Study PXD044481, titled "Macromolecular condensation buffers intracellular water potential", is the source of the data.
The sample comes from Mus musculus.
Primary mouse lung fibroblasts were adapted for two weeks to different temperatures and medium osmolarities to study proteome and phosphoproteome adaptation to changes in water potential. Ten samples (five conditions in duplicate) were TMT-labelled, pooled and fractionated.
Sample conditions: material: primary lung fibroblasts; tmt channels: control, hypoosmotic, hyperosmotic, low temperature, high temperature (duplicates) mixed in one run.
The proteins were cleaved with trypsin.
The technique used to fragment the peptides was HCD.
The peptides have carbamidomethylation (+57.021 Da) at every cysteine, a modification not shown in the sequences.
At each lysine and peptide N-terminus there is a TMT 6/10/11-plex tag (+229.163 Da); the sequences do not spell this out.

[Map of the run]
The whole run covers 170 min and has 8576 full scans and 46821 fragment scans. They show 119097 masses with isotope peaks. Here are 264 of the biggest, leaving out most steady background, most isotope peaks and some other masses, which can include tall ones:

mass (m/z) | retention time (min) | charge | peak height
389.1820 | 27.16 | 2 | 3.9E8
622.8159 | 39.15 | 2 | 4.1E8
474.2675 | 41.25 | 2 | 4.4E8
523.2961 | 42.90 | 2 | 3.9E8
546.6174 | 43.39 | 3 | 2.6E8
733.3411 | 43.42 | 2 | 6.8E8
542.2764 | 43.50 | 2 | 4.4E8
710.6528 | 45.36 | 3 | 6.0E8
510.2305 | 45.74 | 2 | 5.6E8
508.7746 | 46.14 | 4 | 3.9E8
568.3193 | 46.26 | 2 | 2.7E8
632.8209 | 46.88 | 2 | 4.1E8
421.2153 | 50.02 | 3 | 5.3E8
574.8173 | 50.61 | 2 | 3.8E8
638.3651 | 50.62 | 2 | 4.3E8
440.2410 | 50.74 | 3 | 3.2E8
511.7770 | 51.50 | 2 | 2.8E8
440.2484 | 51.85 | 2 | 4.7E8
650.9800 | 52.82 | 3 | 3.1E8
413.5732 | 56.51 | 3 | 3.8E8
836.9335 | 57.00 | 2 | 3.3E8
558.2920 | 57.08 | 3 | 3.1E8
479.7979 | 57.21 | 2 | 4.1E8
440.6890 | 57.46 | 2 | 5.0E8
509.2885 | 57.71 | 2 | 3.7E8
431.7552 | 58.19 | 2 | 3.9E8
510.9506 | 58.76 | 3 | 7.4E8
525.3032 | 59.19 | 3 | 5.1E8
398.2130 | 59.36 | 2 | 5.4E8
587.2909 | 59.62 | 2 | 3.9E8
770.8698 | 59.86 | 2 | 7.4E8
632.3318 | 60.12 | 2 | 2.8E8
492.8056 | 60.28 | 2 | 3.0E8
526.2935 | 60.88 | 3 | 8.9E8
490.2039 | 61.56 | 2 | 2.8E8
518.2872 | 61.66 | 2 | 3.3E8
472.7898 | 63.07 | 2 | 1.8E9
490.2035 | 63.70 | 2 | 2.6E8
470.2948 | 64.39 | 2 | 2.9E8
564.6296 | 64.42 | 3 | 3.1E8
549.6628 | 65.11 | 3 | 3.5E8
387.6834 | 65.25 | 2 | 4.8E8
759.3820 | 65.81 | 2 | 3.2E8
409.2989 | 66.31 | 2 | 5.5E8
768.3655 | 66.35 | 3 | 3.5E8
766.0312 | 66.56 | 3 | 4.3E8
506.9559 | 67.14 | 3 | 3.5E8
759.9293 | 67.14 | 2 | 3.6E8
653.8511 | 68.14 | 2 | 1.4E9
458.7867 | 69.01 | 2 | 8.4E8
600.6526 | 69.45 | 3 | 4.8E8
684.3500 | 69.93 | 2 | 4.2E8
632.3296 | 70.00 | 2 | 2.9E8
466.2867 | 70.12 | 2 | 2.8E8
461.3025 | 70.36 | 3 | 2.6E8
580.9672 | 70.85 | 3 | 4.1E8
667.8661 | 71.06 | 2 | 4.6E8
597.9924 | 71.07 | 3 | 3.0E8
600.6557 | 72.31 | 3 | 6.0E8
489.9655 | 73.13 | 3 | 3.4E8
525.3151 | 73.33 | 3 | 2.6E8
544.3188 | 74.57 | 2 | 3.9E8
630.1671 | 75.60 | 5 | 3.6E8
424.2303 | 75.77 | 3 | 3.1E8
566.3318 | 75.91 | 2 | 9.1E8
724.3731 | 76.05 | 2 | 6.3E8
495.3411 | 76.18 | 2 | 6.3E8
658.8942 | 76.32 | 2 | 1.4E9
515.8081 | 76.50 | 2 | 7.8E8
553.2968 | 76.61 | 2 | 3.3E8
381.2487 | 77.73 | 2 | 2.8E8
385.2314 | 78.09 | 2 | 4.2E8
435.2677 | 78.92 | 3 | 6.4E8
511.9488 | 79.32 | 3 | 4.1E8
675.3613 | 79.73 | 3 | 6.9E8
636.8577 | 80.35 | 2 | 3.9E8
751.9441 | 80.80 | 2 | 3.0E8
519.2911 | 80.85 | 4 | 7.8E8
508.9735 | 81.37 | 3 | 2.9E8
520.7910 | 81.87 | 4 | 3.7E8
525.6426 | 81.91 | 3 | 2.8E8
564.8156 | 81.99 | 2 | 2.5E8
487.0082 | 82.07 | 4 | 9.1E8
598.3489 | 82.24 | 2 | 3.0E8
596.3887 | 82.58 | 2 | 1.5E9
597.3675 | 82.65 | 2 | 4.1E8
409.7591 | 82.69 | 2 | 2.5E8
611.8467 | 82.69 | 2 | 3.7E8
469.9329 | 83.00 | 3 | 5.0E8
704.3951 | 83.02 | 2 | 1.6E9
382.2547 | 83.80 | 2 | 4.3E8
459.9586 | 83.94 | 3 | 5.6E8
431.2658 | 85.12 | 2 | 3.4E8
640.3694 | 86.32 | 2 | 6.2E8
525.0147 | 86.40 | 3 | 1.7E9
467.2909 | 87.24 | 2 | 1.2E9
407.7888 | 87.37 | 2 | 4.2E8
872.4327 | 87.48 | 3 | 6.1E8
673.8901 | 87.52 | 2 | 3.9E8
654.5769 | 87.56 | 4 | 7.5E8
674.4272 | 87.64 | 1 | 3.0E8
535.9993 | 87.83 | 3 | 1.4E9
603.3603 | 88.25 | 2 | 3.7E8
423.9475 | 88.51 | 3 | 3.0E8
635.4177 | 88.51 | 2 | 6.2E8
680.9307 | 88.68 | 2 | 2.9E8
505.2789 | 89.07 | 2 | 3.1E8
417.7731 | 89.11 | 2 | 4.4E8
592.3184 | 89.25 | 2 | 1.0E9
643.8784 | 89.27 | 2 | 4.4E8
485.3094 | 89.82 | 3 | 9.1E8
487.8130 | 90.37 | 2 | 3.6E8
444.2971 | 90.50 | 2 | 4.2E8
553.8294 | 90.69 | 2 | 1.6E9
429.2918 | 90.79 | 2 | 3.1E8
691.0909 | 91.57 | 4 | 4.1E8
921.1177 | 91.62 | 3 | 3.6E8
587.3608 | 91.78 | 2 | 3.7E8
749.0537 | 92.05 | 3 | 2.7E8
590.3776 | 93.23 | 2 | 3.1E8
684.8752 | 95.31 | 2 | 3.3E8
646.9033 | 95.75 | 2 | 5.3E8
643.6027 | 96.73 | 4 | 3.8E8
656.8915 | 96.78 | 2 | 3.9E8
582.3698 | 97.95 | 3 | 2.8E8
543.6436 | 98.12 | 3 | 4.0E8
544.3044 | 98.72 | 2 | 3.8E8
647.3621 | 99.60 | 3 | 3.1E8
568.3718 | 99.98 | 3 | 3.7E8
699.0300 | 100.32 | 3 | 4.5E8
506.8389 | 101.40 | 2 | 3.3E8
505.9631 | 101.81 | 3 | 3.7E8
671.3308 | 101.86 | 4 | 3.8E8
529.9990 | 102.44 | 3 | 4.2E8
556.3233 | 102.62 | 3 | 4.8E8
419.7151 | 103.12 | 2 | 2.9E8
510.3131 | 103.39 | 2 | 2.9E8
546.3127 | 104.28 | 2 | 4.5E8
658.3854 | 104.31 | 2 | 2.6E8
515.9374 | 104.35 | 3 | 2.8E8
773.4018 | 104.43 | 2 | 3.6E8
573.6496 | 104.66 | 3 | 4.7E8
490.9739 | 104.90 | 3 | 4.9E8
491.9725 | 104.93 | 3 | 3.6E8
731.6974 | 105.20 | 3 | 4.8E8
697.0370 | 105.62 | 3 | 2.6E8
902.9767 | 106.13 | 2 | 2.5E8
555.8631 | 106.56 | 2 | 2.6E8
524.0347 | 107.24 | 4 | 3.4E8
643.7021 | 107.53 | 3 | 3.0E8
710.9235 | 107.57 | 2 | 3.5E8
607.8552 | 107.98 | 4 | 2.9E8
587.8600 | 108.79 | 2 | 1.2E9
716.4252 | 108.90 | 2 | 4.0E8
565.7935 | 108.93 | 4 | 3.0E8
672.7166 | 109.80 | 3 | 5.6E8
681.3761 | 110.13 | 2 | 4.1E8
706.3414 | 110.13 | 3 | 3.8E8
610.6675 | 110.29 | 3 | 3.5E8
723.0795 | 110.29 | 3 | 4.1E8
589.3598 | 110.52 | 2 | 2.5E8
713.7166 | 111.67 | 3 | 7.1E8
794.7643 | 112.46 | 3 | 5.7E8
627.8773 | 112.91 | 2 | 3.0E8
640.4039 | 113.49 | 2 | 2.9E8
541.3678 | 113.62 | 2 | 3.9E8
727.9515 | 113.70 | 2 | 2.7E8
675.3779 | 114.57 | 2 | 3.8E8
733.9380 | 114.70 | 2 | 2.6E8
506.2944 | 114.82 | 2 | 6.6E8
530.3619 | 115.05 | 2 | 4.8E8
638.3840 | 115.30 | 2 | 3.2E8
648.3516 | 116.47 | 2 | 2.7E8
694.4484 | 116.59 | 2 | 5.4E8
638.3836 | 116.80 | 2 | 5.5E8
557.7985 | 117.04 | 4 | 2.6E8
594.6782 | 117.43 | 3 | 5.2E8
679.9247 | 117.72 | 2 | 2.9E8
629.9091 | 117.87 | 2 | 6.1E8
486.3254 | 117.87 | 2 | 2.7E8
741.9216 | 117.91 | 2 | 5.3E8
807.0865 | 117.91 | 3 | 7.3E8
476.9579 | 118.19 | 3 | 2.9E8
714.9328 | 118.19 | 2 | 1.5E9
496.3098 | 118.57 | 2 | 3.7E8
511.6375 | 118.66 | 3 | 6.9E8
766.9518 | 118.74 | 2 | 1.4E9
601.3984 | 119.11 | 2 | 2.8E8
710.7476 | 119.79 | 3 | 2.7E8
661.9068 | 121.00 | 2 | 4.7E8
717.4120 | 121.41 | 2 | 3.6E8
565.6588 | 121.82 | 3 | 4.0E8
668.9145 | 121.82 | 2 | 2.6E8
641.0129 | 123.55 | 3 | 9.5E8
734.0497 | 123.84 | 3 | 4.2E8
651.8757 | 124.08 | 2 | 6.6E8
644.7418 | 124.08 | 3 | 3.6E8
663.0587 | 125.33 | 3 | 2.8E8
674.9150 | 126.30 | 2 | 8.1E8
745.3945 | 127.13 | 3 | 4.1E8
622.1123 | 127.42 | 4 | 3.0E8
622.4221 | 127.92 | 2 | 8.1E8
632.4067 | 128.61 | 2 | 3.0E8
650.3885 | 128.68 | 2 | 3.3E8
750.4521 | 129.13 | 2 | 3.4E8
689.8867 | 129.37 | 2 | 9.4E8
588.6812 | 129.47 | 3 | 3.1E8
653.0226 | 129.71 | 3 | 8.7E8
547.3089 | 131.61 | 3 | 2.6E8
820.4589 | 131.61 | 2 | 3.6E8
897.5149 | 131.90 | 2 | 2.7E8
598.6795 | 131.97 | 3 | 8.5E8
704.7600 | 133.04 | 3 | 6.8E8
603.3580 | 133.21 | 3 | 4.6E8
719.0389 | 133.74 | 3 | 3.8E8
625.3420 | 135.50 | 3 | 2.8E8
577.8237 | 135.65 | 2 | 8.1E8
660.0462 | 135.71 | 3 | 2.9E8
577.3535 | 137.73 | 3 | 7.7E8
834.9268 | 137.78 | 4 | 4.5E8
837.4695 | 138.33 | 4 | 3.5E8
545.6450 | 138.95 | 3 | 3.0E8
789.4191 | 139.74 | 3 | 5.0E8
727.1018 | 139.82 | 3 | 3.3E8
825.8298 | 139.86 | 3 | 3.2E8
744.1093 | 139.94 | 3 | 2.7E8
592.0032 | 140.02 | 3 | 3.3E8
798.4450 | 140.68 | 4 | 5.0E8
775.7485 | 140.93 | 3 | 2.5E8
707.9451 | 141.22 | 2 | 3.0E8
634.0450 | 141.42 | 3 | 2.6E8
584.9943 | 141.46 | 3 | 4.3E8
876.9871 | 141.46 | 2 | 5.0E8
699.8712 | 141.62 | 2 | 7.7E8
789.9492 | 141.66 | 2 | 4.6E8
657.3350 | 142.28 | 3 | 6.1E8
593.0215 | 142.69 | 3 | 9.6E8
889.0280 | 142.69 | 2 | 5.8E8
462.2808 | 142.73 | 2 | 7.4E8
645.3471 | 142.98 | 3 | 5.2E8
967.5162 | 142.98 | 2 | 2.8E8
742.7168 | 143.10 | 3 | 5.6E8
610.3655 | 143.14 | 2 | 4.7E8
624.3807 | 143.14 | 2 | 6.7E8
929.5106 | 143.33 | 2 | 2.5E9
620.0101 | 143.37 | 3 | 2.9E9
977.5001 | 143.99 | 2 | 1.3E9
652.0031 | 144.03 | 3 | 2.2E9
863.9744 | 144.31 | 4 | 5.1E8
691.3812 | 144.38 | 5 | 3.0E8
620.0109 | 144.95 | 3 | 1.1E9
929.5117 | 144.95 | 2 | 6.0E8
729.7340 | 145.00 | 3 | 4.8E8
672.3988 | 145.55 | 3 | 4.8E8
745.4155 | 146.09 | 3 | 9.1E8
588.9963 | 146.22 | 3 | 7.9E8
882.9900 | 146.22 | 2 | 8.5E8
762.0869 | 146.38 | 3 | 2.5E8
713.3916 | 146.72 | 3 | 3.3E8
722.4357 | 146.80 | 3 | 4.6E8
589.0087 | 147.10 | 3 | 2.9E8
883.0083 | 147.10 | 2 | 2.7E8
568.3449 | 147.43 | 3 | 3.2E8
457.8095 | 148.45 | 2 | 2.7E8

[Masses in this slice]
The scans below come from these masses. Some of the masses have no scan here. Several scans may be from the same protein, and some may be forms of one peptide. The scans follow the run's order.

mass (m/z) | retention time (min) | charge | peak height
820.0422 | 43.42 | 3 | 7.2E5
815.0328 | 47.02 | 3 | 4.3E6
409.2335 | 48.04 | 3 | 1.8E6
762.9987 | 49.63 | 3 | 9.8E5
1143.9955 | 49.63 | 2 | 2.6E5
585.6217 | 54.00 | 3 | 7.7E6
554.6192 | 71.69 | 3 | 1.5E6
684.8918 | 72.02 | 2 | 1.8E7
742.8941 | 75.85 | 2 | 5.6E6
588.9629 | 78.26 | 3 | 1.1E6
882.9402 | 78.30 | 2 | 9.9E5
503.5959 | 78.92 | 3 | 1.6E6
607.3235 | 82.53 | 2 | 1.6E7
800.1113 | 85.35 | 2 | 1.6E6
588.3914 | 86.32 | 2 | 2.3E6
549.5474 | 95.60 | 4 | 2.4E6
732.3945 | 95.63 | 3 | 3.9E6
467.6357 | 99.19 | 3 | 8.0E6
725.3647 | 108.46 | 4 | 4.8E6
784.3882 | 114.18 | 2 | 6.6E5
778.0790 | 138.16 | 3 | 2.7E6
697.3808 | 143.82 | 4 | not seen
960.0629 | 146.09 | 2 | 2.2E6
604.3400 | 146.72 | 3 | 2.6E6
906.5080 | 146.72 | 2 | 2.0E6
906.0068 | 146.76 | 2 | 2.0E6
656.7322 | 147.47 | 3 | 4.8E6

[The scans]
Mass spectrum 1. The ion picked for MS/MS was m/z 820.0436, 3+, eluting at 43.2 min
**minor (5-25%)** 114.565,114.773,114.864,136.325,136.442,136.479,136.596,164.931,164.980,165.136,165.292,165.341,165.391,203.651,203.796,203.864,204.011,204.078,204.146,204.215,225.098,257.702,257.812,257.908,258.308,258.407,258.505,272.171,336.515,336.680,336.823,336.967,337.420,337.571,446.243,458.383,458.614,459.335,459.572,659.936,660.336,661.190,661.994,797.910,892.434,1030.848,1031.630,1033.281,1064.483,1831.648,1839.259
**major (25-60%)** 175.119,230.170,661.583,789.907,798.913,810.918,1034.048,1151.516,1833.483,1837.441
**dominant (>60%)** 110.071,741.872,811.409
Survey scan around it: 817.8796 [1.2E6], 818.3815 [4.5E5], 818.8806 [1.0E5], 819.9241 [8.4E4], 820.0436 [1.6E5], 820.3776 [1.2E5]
Suggested sequence: DTPPQGEESHSGDGSTLETER 0.90
Assigned peaks: 110.071 is imm H, 1151.516 is y_11, 230.170 is cleaved tag, 175.119 is y_1, 892.434 is y_8, 1064.483 is y_10, 446.243 is b_2

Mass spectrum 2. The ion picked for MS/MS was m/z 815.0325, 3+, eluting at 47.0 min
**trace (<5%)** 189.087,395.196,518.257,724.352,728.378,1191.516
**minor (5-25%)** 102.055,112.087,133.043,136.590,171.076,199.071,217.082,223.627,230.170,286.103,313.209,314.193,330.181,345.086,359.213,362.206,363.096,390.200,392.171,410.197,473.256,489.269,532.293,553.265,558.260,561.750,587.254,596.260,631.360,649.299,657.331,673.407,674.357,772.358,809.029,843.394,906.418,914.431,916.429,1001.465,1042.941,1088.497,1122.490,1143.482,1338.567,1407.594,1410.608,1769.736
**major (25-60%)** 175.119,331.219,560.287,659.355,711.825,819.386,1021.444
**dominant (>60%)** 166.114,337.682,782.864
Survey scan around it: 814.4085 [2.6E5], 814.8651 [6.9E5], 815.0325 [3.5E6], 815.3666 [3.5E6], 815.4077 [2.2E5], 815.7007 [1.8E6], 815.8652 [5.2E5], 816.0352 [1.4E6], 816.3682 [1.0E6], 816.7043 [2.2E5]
Suggested sequence: ENSVCSDTSESSAADVEDRR 0.99
Assigned peaks: 166.114 is y_2^2+, 337.682 is y_5^2+, 175.119 is y_1, 659.355 is b_4, 331.219 is y_2, 1021.444 is b_7, 560.287 is b_3, 711.825 is y_13^2+, 819.386 is b_5, 230.170 is cleaved tag, 223.627 is y_3^2+, 133.043 is imm C(cam), 553.265 is y_10^2+, 359.213 is b_1, 631.360 is a_4, 1122.490 is b_8, 473.256 is b_2, 314.193 is y_2-NH3, 112.087 is imm R-NH3, 843.394 is y_7-NH3, 363.096 is int(CSD), 217.082 is int(DT), 906.418 is b_6, 313.209 is y_2-H2O, 809.029 is parent-H2O^3+, 1088.497 is y_10-NH3, 772.358 is y_6-NH3, 674.357 is y_5, 171.076 is int(TS-H2O), 102.055 is imm E, 1407.594 is b_11-H2O, 1001.465 is y_9-NH3, 657.331 is y_5-NH3, 199.071 is int(DT-H2O), 532.293 is a_3, 1769.736 is b_15, 345.086 is int(CSD-H2O), 914.431 is y_8-NH3, 558.260 is y_4-NH3, 1042.941 is y_19^2+, 1338.567 is b_10, 189.087 is int(TS), 1191.516 is b_9-H2O, 395.196 is y_6^2+

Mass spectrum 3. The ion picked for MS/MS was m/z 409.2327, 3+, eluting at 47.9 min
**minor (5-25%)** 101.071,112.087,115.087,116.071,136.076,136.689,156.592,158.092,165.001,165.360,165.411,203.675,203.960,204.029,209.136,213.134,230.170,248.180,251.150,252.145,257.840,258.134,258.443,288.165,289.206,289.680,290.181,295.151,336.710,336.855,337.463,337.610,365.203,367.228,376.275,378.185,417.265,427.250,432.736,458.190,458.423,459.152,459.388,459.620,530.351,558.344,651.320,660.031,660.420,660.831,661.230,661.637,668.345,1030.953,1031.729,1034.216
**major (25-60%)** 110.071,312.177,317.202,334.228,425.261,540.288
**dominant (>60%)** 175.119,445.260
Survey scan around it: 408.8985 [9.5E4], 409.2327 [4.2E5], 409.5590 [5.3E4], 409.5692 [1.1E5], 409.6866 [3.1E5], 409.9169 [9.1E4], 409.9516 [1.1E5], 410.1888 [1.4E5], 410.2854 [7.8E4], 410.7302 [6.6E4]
Suggested sequence: SQLQDLHR 0.99
Assigned peaks: 445.260 is b_2, 175.119 is y_1, 110.071 is imm H, 317.202 is b_1, 425.261 is y_3, 312.177 is y_2, 540.288 is y_4, 101.071 is imm Q, 651.320 is y_5-NH3, 417.265 is a_2, 230.170 is cleaved tag, 558.344 is b_3, 427.250 is b_2-H2O, 668.345 is y_5, 295.151 is y_2-NH3, 158.092 is y_1-NH3, 530.351 is a_3, 112.087 is imm R-NH3, 251.150 is int(LH), 289.206 is a_1, 156.592 is y_2^2+, 213.134 is y_3^2+

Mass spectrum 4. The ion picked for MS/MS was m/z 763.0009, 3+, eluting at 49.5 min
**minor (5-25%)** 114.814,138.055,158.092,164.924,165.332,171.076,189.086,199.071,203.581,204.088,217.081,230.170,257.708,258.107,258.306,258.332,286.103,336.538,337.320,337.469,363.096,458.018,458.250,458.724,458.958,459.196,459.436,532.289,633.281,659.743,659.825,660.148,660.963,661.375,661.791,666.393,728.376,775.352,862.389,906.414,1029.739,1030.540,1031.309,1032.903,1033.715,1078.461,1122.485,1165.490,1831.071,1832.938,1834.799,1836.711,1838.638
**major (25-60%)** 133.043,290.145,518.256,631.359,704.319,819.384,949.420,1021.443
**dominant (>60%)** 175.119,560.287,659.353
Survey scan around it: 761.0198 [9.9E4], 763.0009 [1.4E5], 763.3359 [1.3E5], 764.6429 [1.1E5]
Relative to scan 2, the neutral mass is about 156.09 Da lighter. Shared peaks include scan 2's b_3, b_4, b_5, b_6, b_7, b_8 and y_1. Shifted by that mass: that scan's y_5 to 518.256 (y_4 here).
Suggested sequence: ENSVCSDTSESSAADVEDR 0.99
Assigned peaks: 659.353 is b_4, 175.119 is y_1, 560.287 is b_3, 518.256 is y_4, 949.420 is y_9, 819.384 is b_5, 133.043 is imm C(cam), 1021.443 is b_7, 704.319 is y_6, 631.359 is a_4, 290.145 is y_2, 862.389 is y_8, 633.281 is y_5, 230.170 is cleaved tag, 217.081 is int(DT), 775.352 is y_7, 363.096 is int(CSD), 1165.490 is y_11, 171.076 is int(TS-H2O), 199.071 is int(DT-H2O), 158.092 is y_1-NH3, 1078.461 is y_10, 258.107 is int(AAD), 1122.485 is b_8, 906.414 is b_6, 189.086 is int(TS), 532.289 is a_3

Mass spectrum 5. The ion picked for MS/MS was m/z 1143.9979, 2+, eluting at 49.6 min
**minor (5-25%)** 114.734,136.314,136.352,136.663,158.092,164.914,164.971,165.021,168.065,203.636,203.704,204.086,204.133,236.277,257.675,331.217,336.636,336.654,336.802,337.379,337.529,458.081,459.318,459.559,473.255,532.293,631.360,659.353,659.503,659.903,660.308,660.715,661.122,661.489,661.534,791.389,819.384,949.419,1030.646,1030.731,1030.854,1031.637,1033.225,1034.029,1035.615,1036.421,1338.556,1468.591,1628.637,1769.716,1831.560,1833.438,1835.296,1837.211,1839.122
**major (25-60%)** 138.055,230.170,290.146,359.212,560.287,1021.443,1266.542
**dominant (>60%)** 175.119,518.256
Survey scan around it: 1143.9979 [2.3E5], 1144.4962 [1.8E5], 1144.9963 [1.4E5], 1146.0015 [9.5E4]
Same neutral mass as scan 4, in a different charge state and at about the same time. Shared peaks include that scan's b_3, b_4, b_5, b_7, y_1, y_2, y_4 and y_9.
Suggested sequence: ENSVCSDTSESSAADVEDR 0.99
Assigned peaks: 175.119 is y_1, 518.256 is y_4, 230.170 is cleaved tag, 560.287 is b_3, 1266.542 is y_12, 290.146 is y_2, 359.212 is b_1, 1021.443 is b_7, 659.353 is b_4, 331.217 is a_1, 819.384 is b_5, 1628.637 is y_15, 473.255 is b_2, 532.293 is a_3, 631.360 is a_4, 949.419 is y_9, 1769.716 is b_15, 1338.556 is b_10, 791.389 is a_5, 158.092 is y_1-NH3, 1468.591 is y_14

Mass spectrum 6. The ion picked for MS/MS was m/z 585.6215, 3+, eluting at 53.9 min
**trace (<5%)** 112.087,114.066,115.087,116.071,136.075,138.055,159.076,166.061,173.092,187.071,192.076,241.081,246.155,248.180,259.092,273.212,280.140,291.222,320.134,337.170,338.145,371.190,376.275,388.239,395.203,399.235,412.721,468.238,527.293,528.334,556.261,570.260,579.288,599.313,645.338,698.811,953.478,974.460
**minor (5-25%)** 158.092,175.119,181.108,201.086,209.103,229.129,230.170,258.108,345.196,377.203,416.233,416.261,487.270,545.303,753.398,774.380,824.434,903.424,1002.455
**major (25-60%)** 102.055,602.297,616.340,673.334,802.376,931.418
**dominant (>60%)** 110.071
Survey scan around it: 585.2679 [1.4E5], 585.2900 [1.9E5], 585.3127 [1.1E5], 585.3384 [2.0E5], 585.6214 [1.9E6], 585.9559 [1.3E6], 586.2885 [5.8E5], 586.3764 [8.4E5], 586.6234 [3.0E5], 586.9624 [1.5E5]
Suggested sequence: DAADAEEAHAEGLAR 0.99
Assigned peaks: 110.071 is imm H, 616.340 is y_6, 602.297 is b_4, 102.055 is imm E, 802.376 is b_6, 673.334 is b_5, 931.418 is b_7, 175.119 is y_1, 545.303 is y_5, 416.261 is y_4, 377.203 is y_7^2+, 209.103 is int(AH), 753.398 is y_7, 1002.455 is b_8, 230.170 is cleaved tag, 181.108 is int(AH-CO), 487.270 is b_3, 824.434 is y_8, 416.233 is b_2, 158.092 is y_1-NH3, 345.196 is b_1, 201.086 is int(AE), 258.108 is int(AAD), 229.129 is y_2-NH3, 903.424 is a_7, 774.380 is a_6, 953.478 is y_9, 320.134 is int(EAH-H2O), 371.190 is int(AEGL), 570.260 is b_9^2+, 412.721 is y_8^2+, 246.155 is y_2, 187.071 is int(AD), 241.081 is int(EE-H2O), 698.811 is b_12^2+, 173.092 is int(AE-CO), 338.145 is int(EAH), 112.087 is imm R-NH3, 527.293 is y_5-H2O, 259.092 is int(EE), 280.140 is int(AHA), 974.460 is a_8, 599.313 is y_6-NH3, 645.338 is a_5, 399.235 is y_4-NH3, 468.238 is y_9-H2O^2+, 388.239 is a_2, 159.076 is int(AD-CO)

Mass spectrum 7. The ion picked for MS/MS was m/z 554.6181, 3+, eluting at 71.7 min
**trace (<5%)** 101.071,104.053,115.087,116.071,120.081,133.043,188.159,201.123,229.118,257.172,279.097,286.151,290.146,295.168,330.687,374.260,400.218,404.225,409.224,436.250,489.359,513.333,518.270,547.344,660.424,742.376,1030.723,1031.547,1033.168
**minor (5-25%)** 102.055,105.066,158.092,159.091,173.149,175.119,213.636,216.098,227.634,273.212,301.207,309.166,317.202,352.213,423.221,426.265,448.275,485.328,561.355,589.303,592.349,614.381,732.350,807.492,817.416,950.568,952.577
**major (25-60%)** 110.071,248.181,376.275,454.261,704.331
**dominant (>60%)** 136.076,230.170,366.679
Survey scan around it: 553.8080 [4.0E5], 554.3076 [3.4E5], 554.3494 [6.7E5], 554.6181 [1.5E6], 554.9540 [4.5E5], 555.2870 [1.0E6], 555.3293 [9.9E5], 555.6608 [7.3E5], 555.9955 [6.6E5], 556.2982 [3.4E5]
Suggested sequence: MANDAILQ[+0.9840]ERDR 0.35; MANDAILQER[+0.9840]DR 0.15
Localization is not certain.
Assigned peaks (best match): 230.170 is cleaved tag, 704.331 is y_5, 732.350 is b_5, 175.119 is y_1, 817.416 is y_6, 158.092 is y_1-NH3, 102.055 is imm E, 290.146 is y_2, 104.053 is imm M

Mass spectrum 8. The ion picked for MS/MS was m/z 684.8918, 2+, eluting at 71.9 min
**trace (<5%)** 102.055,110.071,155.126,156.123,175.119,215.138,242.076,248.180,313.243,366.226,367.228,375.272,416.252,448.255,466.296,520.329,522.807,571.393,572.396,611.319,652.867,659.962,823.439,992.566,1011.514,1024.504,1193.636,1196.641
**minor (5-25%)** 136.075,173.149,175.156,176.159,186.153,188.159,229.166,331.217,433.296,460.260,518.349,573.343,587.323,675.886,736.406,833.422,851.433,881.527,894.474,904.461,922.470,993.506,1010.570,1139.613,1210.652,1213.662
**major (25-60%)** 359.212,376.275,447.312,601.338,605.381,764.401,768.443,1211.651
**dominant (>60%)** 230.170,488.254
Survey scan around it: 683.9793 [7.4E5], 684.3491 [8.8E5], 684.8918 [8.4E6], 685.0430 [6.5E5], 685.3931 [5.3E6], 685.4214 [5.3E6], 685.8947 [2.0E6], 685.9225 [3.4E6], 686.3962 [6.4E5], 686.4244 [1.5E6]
Suggested sequence: EEIYSAAK 0.99
Assigned peaks: 230.170 is cleaved tag, 488.254 is b_2, 376.275 is y_1, 601.338 is b_3, 768.443 is y_5, 359.212 is b_1, 605.381 is y_4, 764.401 is b_4, 447.312 is y_2, 851.433 is b_5, 518.349 is y_3, 460.260 is a_2, 331.217 is a_1, 922.470 is b_6, 573.343 is a_3, 881.527 is y_6, 993.506 is b_7, 1010.570 is y_7, 904.461 is b_6-H2O, 675.886 is parent-H2O^2+, 736.406 is a_4, 136.075 is imm Y, 833.422 is b_5-H2O, 894.474 is a_6, 823.439 is a_5, 102.055 is imm E, 992.566 is y_7-H2O

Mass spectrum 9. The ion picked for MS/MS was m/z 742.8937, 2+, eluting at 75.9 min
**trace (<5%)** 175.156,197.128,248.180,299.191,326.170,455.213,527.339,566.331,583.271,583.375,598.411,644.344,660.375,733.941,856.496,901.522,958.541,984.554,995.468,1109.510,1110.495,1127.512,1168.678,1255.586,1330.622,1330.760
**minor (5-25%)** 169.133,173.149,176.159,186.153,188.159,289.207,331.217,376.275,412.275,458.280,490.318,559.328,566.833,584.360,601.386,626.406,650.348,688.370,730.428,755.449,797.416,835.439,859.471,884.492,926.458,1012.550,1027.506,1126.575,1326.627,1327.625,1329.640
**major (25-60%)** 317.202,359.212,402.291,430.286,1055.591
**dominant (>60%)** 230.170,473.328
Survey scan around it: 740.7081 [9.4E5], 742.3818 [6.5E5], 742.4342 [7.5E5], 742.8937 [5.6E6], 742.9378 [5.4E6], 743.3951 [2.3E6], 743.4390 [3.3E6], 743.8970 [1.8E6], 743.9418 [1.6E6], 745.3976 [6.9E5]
Suggested sequence: EVTEFCNK 0.99
Assigned peaks: 230.170 is cleaved tag, 430.286 is a_2, 359.212 is b_1, 376.275 is y_1, 688.370 is b_4, 331.217 is a_1, 458.280 is b_2, 797.416 is y_4, 1027.506 is y_6, 650.348 is y_3, 559.328 is b_3, 490.318 is y_2, 1126.575 is y_7, 835.439 is b_5, 926.458 is y_5, 995.468 is b_6, 660.375 is a_4, 1109.510 is b_7
Further peaks fit a co-eluting peptide: SLPVEEQPK [z=2] - 473.328 is y_2, 527.339 is b_3, 601.386 is y_3, 626.406 is b_4, 730.428 is y_4, 755.449 is b_5, 859.471 is y_5, 884.492 is b_6, 958.541 is y_6, 1012.550 is b_7, 1055.591 is y_7, 1168.678 is y_8

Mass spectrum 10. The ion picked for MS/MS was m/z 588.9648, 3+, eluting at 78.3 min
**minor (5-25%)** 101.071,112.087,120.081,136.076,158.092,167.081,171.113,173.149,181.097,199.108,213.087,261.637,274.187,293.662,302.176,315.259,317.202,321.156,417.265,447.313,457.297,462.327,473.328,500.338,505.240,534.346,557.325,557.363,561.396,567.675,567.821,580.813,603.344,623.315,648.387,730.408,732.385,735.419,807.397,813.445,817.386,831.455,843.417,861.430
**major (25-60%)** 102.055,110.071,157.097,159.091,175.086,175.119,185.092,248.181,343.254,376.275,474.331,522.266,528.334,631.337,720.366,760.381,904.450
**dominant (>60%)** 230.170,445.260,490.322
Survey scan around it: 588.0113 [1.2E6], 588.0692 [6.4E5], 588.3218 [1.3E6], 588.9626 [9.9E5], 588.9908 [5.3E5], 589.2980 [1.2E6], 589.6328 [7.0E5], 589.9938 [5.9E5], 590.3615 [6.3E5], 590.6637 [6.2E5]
Suggested sequence: SQWETPSPTPSYR 0.99
Assigned peaks: 230.170 is cleaved tag, 445.260 is b_2, 522.266 is y_4, 720.366 is y_6, 175.119 is y_1, 760.381 is b_4, 159.091 is imm W, 631.337 is b_3, 904.450 is y_8, 102.055 is imm E, 603.344 is a_3, 505.240 is y_4-NH3, 317.202 is b_1, 807.397 is y_7, 861.430 is b_5, 136.076 is imm Y, 732.385 is a_4, 417.265 is a_2, 158.092 is y_1-NH3, 101.071 is imm Q, 843.417 is b_5-H2O, 261.637 is y_4^2+, 623.315 is y_5, 112.087 is imm R-NH3, 321.156 is y_2-NH3

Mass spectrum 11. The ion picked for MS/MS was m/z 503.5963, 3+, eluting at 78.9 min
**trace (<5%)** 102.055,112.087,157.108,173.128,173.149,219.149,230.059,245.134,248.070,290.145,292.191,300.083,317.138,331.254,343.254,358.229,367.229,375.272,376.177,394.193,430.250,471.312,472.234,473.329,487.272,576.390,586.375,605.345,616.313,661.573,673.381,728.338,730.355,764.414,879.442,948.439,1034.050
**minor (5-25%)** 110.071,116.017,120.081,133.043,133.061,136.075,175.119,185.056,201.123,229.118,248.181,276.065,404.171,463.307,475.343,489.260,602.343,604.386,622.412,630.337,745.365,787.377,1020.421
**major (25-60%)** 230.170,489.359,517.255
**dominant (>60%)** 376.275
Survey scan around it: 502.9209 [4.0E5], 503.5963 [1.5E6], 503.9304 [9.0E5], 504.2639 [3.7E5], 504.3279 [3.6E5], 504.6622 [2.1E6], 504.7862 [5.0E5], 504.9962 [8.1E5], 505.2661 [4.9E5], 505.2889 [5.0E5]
Suggested sequence: no peptide assigned

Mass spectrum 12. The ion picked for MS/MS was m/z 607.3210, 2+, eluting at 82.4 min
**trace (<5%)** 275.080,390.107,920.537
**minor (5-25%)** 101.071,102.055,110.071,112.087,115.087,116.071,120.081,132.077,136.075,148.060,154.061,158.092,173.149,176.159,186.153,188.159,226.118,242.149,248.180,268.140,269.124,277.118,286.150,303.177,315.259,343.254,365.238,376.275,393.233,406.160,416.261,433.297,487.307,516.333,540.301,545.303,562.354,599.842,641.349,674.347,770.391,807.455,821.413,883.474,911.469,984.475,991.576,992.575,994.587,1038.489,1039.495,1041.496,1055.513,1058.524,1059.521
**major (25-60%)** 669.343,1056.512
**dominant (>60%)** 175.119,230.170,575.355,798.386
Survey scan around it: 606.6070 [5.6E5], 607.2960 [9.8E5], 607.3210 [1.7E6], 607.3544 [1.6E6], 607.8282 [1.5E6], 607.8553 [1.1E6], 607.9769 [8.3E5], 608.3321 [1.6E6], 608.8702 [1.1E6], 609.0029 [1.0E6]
Suggested sequence: YFEEIQR 0.99
Assigned peaks: 230.170 is cleaved tag, 175.119 is y_1, 798.386 is b_4, 669.343 is b_3, 393.233 is b_1, 416.261 is y_3, 120.081 is imm F, 540.301 is b_2, 102.055 is imm E, 101.071 is imm Q, 770.391 is a_4, 821.413 is y_6, 286.150 is y_2-NH3, 545.303 is y_4, 158.092 is y_1-NH3, 911.469 is b_5, 365.238 is a_1, 406.160 is int(FEE), 112.087 is imm R-NH3, 136.075 is imm Y, 641.349 is a_3, 674.347 is y_5, 303.177 is y_2, 883.474 is a_5

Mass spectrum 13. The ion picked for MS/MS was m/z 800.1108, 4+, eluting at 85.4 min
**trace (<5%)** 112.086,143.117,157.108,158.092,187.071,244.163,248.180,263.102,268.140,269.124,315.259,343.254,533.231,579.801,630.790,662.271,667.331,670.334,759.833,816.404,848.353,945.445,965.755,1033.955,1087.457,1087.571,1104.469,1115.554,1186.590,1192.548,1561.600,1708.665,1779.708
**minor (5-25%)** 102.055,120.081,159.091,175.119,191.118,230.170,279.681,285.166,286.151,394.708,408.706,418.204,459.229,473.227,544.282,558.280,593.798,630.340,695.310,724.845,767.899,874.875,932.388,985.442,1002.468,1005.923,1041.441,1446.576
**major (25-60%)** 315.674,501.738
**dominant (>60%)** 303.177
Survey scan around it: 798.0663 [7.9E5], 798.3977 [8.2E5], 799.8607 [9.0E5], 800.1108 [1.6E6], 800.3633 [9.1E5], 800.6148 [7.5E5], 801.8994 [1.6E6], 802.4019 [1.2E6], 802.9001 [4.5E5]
Suggested sequence: REDGEEGIAFDTEEERQQWEDDQR with an M+1 precursor 0.99
Assigned peaks: 303.177 is y_2, 501.738 is b_7^2+, 315.674 is b_3^2+, 558.280 is b_8^2+, 120.081 is imm F, 593.798 is b_9^2+, 175.119 is y_1, 724.845 is b_11^2+, 1002.468 is b_7, 473.227 is b_6^2+, 874.875 is y_13^2+, 418.204 is y_3, 230.170 is cleaved tag, 1041.441 is y_16^2+, 159.091 is imm W, 408.706 is b_5^2+, 102.055 is imm E, 286.151 is y_2-NH3, 695.310 is y_10^2+, 1005.923 is y_15^2+, 932.388 is y_14^2+, 985.442 is b_7-NH3, 630.340 is b_3, 285.166 is y_2-H2O, 848.353 is y_6, 533.231 is y_4, 1115.554 is b_8, 1186.590 is b_9, 759.833 is y_11^2+, 630.790 is y_9^2+, 667.331 is b_10^2+, 112.086 is imm R-NH3, 158.092 is y_1-NH3, 816.404 is b_5, 263.102 is int(FD), 1104.469 is y_8, 670.334 is b_4-NH3, 157.108 is y_1-H2O, 945.445 is b_6, 662.271 is y_5, 187.071 is int(GE)

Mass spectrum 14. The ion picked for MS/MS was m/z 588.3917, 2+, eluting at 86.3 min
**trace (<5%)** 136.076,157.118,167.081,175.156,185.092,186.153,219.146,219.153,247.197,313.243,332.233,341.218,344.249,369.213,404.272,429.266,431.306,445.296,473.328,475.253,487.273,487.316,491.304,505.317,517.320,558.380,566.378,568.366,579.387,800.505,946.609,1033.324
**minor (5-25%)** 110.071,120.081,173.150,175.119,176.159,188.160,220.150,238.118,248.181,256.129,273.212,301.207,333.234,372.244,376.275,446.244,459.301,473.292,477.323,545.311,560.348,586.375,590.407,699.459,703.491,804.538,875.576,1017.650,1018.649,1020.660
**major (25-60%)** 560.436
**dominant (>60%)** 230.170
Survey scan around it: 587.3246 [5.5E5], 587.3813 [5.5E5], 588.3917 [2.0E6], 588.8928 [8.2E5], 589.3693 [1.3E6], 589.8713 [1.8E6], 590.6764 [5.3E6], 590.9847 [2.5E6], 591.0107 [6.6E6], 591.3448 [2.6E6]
Suggested sequence: AATILTK 0.99
Assigned peaks: 230.170 is cleaved tag, 376.275 is y_1, 473.292 is b_3, 301.207 is b_1, 586.375 is b_4, 590.407 is y_3, 477.323 is y_2, 372.244 is b_2, 699.459 is b_5, 273.212 is a_1, 875.576 is y_6, 804.538 is y_5, 703.491 is y_4, 800.505 is b_6, 568.366 is b_4-H2O, 344.249 is a_2, 558.380 is a_4, 579.387 is parent-H2O^2+, 445.296 is a_3

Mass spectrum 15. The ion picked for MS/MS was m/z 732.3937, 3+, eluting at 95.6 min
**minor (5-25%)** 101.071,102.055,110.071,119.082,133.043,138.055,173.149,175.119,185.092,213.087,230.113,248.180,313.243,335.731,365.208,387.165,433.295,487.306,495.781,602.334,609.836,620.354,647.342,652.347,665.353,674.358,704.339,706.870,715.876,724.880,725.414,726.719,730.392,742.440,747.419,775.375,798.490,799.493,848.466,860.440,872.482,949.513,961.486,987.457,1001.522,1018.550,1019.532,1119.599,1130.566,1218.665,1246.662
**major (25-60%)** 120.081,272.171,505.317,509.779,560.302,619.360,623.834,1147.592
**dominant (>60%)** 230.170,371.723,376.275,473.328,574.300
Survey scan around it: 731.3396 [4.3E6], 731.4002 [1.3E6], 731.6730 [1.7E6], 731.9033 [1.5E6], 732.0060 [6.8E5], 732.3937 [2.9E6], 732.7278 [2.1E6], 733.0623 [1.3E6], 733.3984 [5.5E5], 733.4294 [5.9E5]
Suggested sequence: LRQDFEEVTTQNEK 0.99
Assigned peaks: 574.300 is b_7^2+, 230.170 is cleaved tag, 371.723 is b_4^2+, 376.275 is y_1, 619.360 is y_3, 509.779 is b_6^2+, 1147.592 is b_7, 623.834 is b_8^2+, 120.081 is imm F, 505.317 is y_2, 848.466 is y_5, 747.419 is y_4, 665.353 is b_9-H2O^2+, 949.513 is y_6, 730.392 is y_4-NH3, 101.071 is imm Q, 102.055 is imm E, 742.440 is b_4, 674.358 is b_9^2+, 1018.550 is b_6, 725.414 is b_4-NH3, 1119.599 is a_7, 1130.566 is b_7-NH3, 715.876 is b_10-H2O^2+, 365.208 is y_4-H2O^2+, 1246.662 is b_8, 230.113 is int(TQ), 726.719 is parent-NH3^3+, 1001.522 is b_6-NH3, 602.334 is y_3-NH3, 1218.665 is a_8, 487.306 is y_2-H2O, 724.880 is b_10^2+, 872.482 is b_5-NH3

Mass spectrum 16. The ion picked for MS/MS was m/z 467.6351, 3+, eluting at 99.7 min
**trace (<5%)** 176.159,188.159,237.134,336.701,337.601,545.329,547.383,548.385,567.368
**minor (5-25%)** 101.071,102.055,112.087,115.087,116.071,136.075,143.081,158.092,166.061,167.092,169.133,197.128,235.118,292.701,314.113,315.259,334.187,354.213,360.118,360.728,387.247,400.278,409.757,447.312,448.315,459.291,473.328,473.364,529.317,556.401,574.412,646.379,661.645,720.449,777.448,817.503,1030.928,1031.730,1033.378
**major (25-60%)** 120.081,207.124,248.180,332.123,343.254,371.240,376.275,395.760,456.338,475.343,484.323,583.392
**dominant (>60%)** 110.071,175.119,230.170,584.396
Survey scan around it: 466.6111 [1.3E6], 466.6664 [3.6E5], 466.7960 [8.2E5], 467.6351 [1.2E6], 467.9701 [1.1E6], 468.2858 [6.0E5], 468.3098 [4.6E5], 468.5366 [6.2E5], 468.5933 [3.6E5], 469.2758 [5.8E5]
Suggested sequence: ILQPHVIPVR 0.99
Assigned peaks: 110.071 is imm H, 584.396 is b_3, 230.170 is cleaved tag, 175.119 is y_1, 456.338 is b_2, 343.254 is b_1, 583.392 is y_5, 484.323 is y_4, 371.240 is y_3, 207.124 is int(PH-CO), 354.213 is y_3-NH3, 101.071 is imm Q, 409.757 is b_5^2+, 315.259 is a_1, 235.118 is int(PH), 720.449 is y_6, 158.092 is y_1-NH3, 197.128 is int(PV), 817.503 is y_7, 360.728 is y_6^2+, 169.133 is int(PV-CO), 556.401 is a_3, 112.087 is imm R-NH3, 459.291 is b_6^2+, 334.187 is int(PHV), 567.368 is b_3-NH3, 237.134 is int(HV)

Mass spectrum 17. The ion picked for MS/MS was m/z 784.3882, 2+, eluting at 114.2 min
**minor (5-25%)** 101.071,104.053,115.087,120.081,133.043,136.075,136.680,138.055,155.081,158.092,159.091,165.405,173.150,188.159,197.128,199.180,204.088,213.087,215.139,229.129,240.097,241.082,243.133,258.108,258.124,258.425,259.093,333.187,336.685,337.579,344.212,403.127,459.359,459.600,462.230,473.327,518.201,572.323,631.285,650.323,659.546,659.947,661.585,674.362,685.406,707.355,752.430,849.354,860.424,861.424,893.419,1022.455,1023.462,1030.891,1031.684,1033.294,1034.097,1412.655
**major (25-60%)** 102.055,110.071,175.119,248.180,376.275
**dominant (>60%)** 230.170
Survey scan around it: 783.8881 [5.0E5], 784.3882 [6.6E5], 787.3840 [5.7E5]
Suggested sequence: NTFDADELWAR with an M+1 precursor 0.99
Assigned peaks: 230.170 is cleaved tag, 175.119 is y_1, 102.055 is imm E, 120.081 is imm F, 159.091 is imm W, 158.092 is y_1-NH3, 674.362 is y_5, 344.212 is b_1, 861.424 is y_7 13C, 1023.462 is b_7 13C, 893.419 is b_6, 1022.455 is b_7, 707.355 is b_4, 860.424 is y_7, 229.129 is y_2-NH3

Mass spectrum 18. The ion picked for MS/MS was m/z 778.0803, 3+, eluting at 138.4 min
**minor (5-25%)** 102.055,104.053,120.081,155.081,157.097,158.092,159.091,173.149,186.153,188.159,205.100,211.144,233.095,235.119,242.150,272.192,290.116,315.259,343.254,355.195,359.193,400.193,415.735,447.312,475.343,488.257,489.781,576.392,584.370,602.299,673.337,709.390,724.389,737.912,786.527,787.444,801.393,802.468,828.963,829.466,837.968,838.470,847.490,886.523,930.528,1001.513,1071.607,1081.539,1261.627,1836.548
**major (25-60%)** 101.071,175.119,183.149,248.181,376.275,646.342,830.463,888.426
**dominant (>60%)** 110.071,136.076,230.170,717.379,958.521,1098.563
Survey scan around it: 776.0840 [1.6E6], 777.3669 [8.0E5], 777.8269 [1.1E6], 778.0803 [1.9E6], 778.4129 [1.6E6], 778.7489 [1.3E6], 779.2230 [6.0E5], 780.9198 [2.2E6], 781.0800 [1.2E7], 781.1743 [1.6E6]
Suggested sequence: IGMDALQIYPISQANANQR 0.99
Assigned peaks: 230.170 is cleaved tag, 717.379 is b_5, 958.521 is b_7, 1098.563 is y_10, 136.076 is imm Y, 646.342 is b_4, 183.149 is int(PI-CO), 830.463 is b_6, 888.426 is y_8, 175.119 is y_1, 101.071 is imm Q, 211.144 is int(PI), 673.337 is y_6, 1261.627 is y_11, 104.053 is imm M, 1071.607 is b_8, 343.254 is b_1, 930.528 is a_7, 242.150 is int(LQ), 802.468 is a_6, 602.299 is y_5, 1001.513 is y_9, 158.092 is y_1-NH3, 801.393 is y_7, 1081.539 is y_10-NH3, 400.193 is y_3-NH3, 488.257 is y_4, 315.259 is a_1

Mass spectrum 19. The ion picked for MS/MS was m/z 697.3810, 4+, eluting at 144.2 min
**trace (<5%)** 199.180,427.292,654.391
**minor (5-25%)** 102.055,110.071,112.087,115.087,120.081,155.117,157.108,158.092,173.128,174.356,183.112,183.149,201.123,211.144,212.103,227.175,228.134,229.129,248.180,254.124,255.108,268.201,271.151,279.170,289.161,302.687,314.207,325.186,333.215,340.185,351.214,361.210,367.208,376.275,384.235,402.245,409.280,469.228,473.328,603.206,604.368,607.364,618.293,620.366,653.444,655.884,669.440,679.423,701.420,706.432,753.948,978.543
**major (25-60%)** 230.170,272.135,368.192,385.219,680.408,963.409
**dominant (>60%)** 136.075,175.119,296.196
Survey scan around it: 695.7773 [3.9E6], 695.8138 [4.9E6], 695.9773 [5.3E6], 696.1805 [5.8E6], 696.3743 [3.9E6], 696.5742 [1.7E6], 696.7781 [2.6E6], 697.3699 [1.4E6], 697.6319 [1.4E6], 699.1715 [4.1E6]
Suggested sequence: TYLVSGQPLEEVITYYPPMK 0.90
Assigned peaks: 136.075 is imm Y, 230.170 is cleaved tag, 376.275 is y_1, 351.214 is y_4^2+, 701.420 is y_4, 604.368 is y_3, 978.543 is b_7, 607.364 is b_3, 706.432 is b_4, 102.055 is imm E, 302.687 is y_3^2+

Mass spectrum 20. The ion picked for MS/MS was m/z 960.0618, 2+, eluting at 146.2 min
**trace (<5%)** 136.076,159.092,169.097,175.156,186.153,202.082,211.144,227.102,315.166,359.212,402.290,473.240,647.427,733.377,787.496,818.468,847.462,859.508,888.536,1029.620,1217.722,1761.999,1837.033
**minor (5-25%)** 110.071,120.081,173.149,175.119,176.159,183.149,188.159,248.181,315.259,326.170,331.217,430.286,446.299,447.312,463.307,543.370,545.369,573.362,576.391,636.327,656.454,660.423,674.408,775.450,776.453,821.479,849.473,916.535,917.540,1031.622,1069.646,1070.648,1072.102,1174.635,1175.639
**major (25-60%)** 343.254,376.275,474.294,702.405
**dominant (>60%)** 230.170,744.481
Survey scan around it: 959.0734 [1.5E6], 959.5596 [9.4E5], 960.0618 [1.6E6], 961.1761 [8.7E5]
Suggested sequence: LMVEFPLDPALSK with an M+1 precursor 0.99
Assigned peaks: 230.170 is cleaved tag, 744.481 is y_5, 702.405 is b_4, 474.294 is b_2, 376.275 is y_1, 343.254 is b_1, 463.307 is y_2, 573.362 is b_3, 849.473 is b_5, 315.259 is a_1, 1175.639 is b_8 13C, 326.170 is int(PLD), 1070.648 is y_8 13C, 120.081 is imm F, 1174.635 is b_8, 576.391 is y_3, 545.369 is a_3, 1069.646 is y_8, 674.408 is a_4, 821.479 is a_5, 446.299 is a_2, 183.149 is int(PL-CO), 211.144 is int(PL), 859.508 is y_6, 169.097 is int(PA), 647.427 is y_4, 473.240 is int(VEFP)

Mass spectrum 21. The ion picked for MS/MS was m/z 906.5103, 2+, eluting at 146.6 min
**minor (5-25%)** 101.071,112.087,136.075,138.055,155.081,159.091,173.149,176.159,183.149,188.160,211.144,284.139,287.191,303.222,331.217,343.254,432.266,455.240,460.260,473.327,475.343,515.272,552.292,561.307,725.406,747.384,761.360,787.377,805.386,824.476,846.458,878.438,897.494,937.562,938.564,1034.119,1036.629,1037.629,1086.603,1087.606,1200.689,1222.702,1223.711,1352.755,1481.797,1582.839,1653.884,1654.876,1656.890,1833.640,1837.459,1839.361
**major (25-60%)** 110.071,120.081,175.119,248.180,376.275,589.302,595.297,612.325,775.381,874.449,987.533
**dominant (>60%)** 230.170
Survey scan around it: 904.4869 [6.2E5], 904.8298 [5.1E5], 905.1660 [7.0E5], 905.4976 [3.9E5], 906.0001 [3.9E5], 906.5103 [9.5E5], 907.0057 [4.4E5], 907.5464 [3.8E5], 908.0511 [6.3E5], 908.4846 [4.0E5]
Suggested sequence: TEEWVLVLPPWGR with an M+1 precursor 0.99
Assigned peaks: 230.170 is cleaved tag, 612.325 is y_5, 589.302 is b_3, 175.119 is y_1, 987.533 is b_6, 874.449 is b_5, 775.381 is b_4, 595.297 is y_5-NH3, 460.260 is b_2, 1087.606 is b_7 13C, 331.217 is b_1, 159.091 is imm W, 1086.603 is b_7, 1223.711 is y_10 13C, 938.564 is y_8 13C, 561.307 is a_3, 1037.629 is y_9 13C, 303.222 is a_1, 937.562 is y_8, 725.406 is y_6, 747.384 is a_4, 824.476 is y_7, 432.266 is a_2, 515.272 is y_4, 897.494 is parent-NH3^2+, 1222.702 is y_10, 112.087 is imm R-NH3, 1036.629 is y_9, 846.458 is a_5

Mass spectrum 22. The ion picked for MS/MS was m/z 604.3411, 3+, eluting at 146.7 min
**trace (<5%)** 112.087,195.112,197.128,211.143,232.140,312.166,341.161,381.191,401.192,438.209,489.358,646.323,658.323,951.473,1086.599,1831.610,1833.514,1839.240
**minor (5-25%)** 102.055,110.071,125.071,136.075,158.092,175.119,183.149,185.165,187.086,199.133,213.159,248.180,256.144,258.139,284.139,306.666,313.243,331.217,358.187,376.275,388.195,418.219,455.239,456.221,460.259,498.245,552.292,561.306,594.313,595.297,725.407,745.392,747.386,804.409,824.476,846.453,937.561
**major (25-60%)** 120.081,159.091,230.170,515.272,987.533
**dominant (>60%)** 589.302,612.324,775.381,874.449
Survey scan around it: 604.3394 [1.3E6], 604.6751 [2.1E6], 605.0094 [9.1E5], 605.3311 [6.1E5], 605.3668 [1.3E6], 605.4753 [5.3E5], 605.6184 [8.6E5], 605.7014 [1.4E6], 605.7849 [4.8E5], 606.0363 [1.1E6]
Suggested sequence: TEEWVLVLPPWGR 0.99
Assigned peaks: 612.324 is y_5, 775.381 is b_4, 874.449 is b_5, 589.302 is b_3, 159.091 is imm W, 230.170 is cleaved tag, 987.533 is b_6, 515.272 is y_4, 306.666 is y_5^2+, 725.407 is y_6, 747.386 is a_4, 824.476 is y_7, 595.297 is y_5-NH3, 175.119 is y_1, 460.259 is b_2, 185.165 is int(VL-CO), 213.159 is int(VL), 284.139 is int(PW), 937.561 is y_8, 846.453 is a_5, 498.245 is y_4-NH3, 561.306 is a_3, 258.139 is y_4^2+, 256.144 is int(PW-CO), 183.149 is int(LP-CO), 418.219 is y_3, 331.217 is b_1, 158.092 is y_1-NH3, 102.055 is imm E, 211.143 is int(LP), 232.140 is y_2, 1086.599 is b_7, 341.161 is int(PWG), 195.112 is int(PP), 381.191 is int(PPW), 401.192 is y_3-NH3, 112.087 is imm R-NH3

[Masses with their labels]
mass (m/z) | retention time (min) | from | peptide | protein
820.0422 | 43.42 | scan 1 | DTPPQGEESHSGDGSTLETER | Ncaph
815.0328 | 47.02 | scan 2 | ENSVCSDTSESSAADVEDRR | Uri1
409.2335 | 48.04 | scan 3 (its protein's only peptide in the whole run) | SQLQDLHR | Apaf1 (rests on one peptide)
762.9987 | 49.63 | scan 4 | ENSVCSDTSESSAADVEDR | Uri1
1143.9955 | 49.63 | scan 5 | ENSVCSDTSESSAADVEDR | Uri1
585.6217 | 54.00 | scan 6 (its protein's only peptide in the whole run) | DAADAEEAHAEGLAR | Pja1 (rests on one peptide)
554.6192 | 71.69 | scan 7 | MANDAILQ[+0.9840]ERDR (only a guess) | Ncoa5, if the peptide is right
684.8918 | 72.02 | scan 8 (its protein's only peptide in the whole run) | EEIYSAAK | Hsd17b11 (rests on one peptide)
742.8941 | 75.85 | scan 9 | EVTEFCNK | Ptges2
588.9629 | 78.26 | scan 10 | SQWETPSPTPSYR | Dhx38
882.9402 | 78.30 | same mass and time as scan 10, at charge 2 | SQWETPSPTPSYR | Dhx38
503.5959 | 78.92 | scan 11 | unknown | -
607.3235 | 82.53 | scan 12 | YFEEIQR | Ncoa5
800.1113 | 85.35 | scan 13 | REDGEEGIAFDTEEERQQWEDDQR with an M+1 precursor | Dhx38
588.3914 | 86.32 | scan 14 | AATILTK | Ncaph
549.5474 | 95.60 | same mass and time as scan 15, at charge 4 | LRQDFEEVTTQNEK | Rnf20
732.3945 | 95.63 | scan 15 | LRQDFEEVTTQNEK | Rnf20
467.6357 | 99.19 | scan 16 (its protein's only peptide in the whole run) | ILQPHVIPVR | Vps13a (rests on one peptide)
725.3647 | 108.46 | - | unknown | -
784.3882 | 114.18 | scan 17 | NTFDADELWAR with an M+1 precursor | Uri1
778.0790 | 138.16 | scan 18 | IGMDALQIYPISQANANQR | Dhx38
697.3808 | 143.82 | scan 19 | TYLVSGQPLEEVITYYPPMK | Ptges2
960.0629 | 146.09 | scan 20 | LMVEFPLDPALSK with an M+1 precursor | Dhx38
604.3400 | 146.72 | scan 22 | TEEWVLVLPPWGR | Pofut2
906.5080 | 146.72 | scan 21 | TEEWVLVLPPWGR with an M+1 precursor | Pofut2
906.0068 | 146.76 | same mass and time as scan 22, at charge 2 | TEEWVLVLPPWGR | Pofut2
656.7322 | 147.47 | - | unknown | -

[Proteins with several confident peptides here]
- Scans 1 and 14: 2 peptides of Condensin complex subunit 2 (Ncaph, Q8C156). These scans cover residues 181-201 and 482-488 of its 731 residues.
- Scans 2, 4, 5 and 17: 3 peptides of Unconventional prefoldin RPB5 interactor (Uri1, Q3TLD5). These scans cover residues 201-211 and 413-432 of its 531 residues.
- Scans 9 and 19: 2 peptides of Prostaglandin E synthase 2 (Ptges2, Q8BWM0). These scans cover residues 173-192 and 200-207 of its 384 residues.
- Scans 10, 13, 18 and 20: 4 peptides of Pre-mRNA-splicing factor ATP-dependent RNA helicase PRP16 (Dhx38, Q80X98). These scans cover residues 229-241, 298-321, 836-854 and 946-958 of its 1228 residues.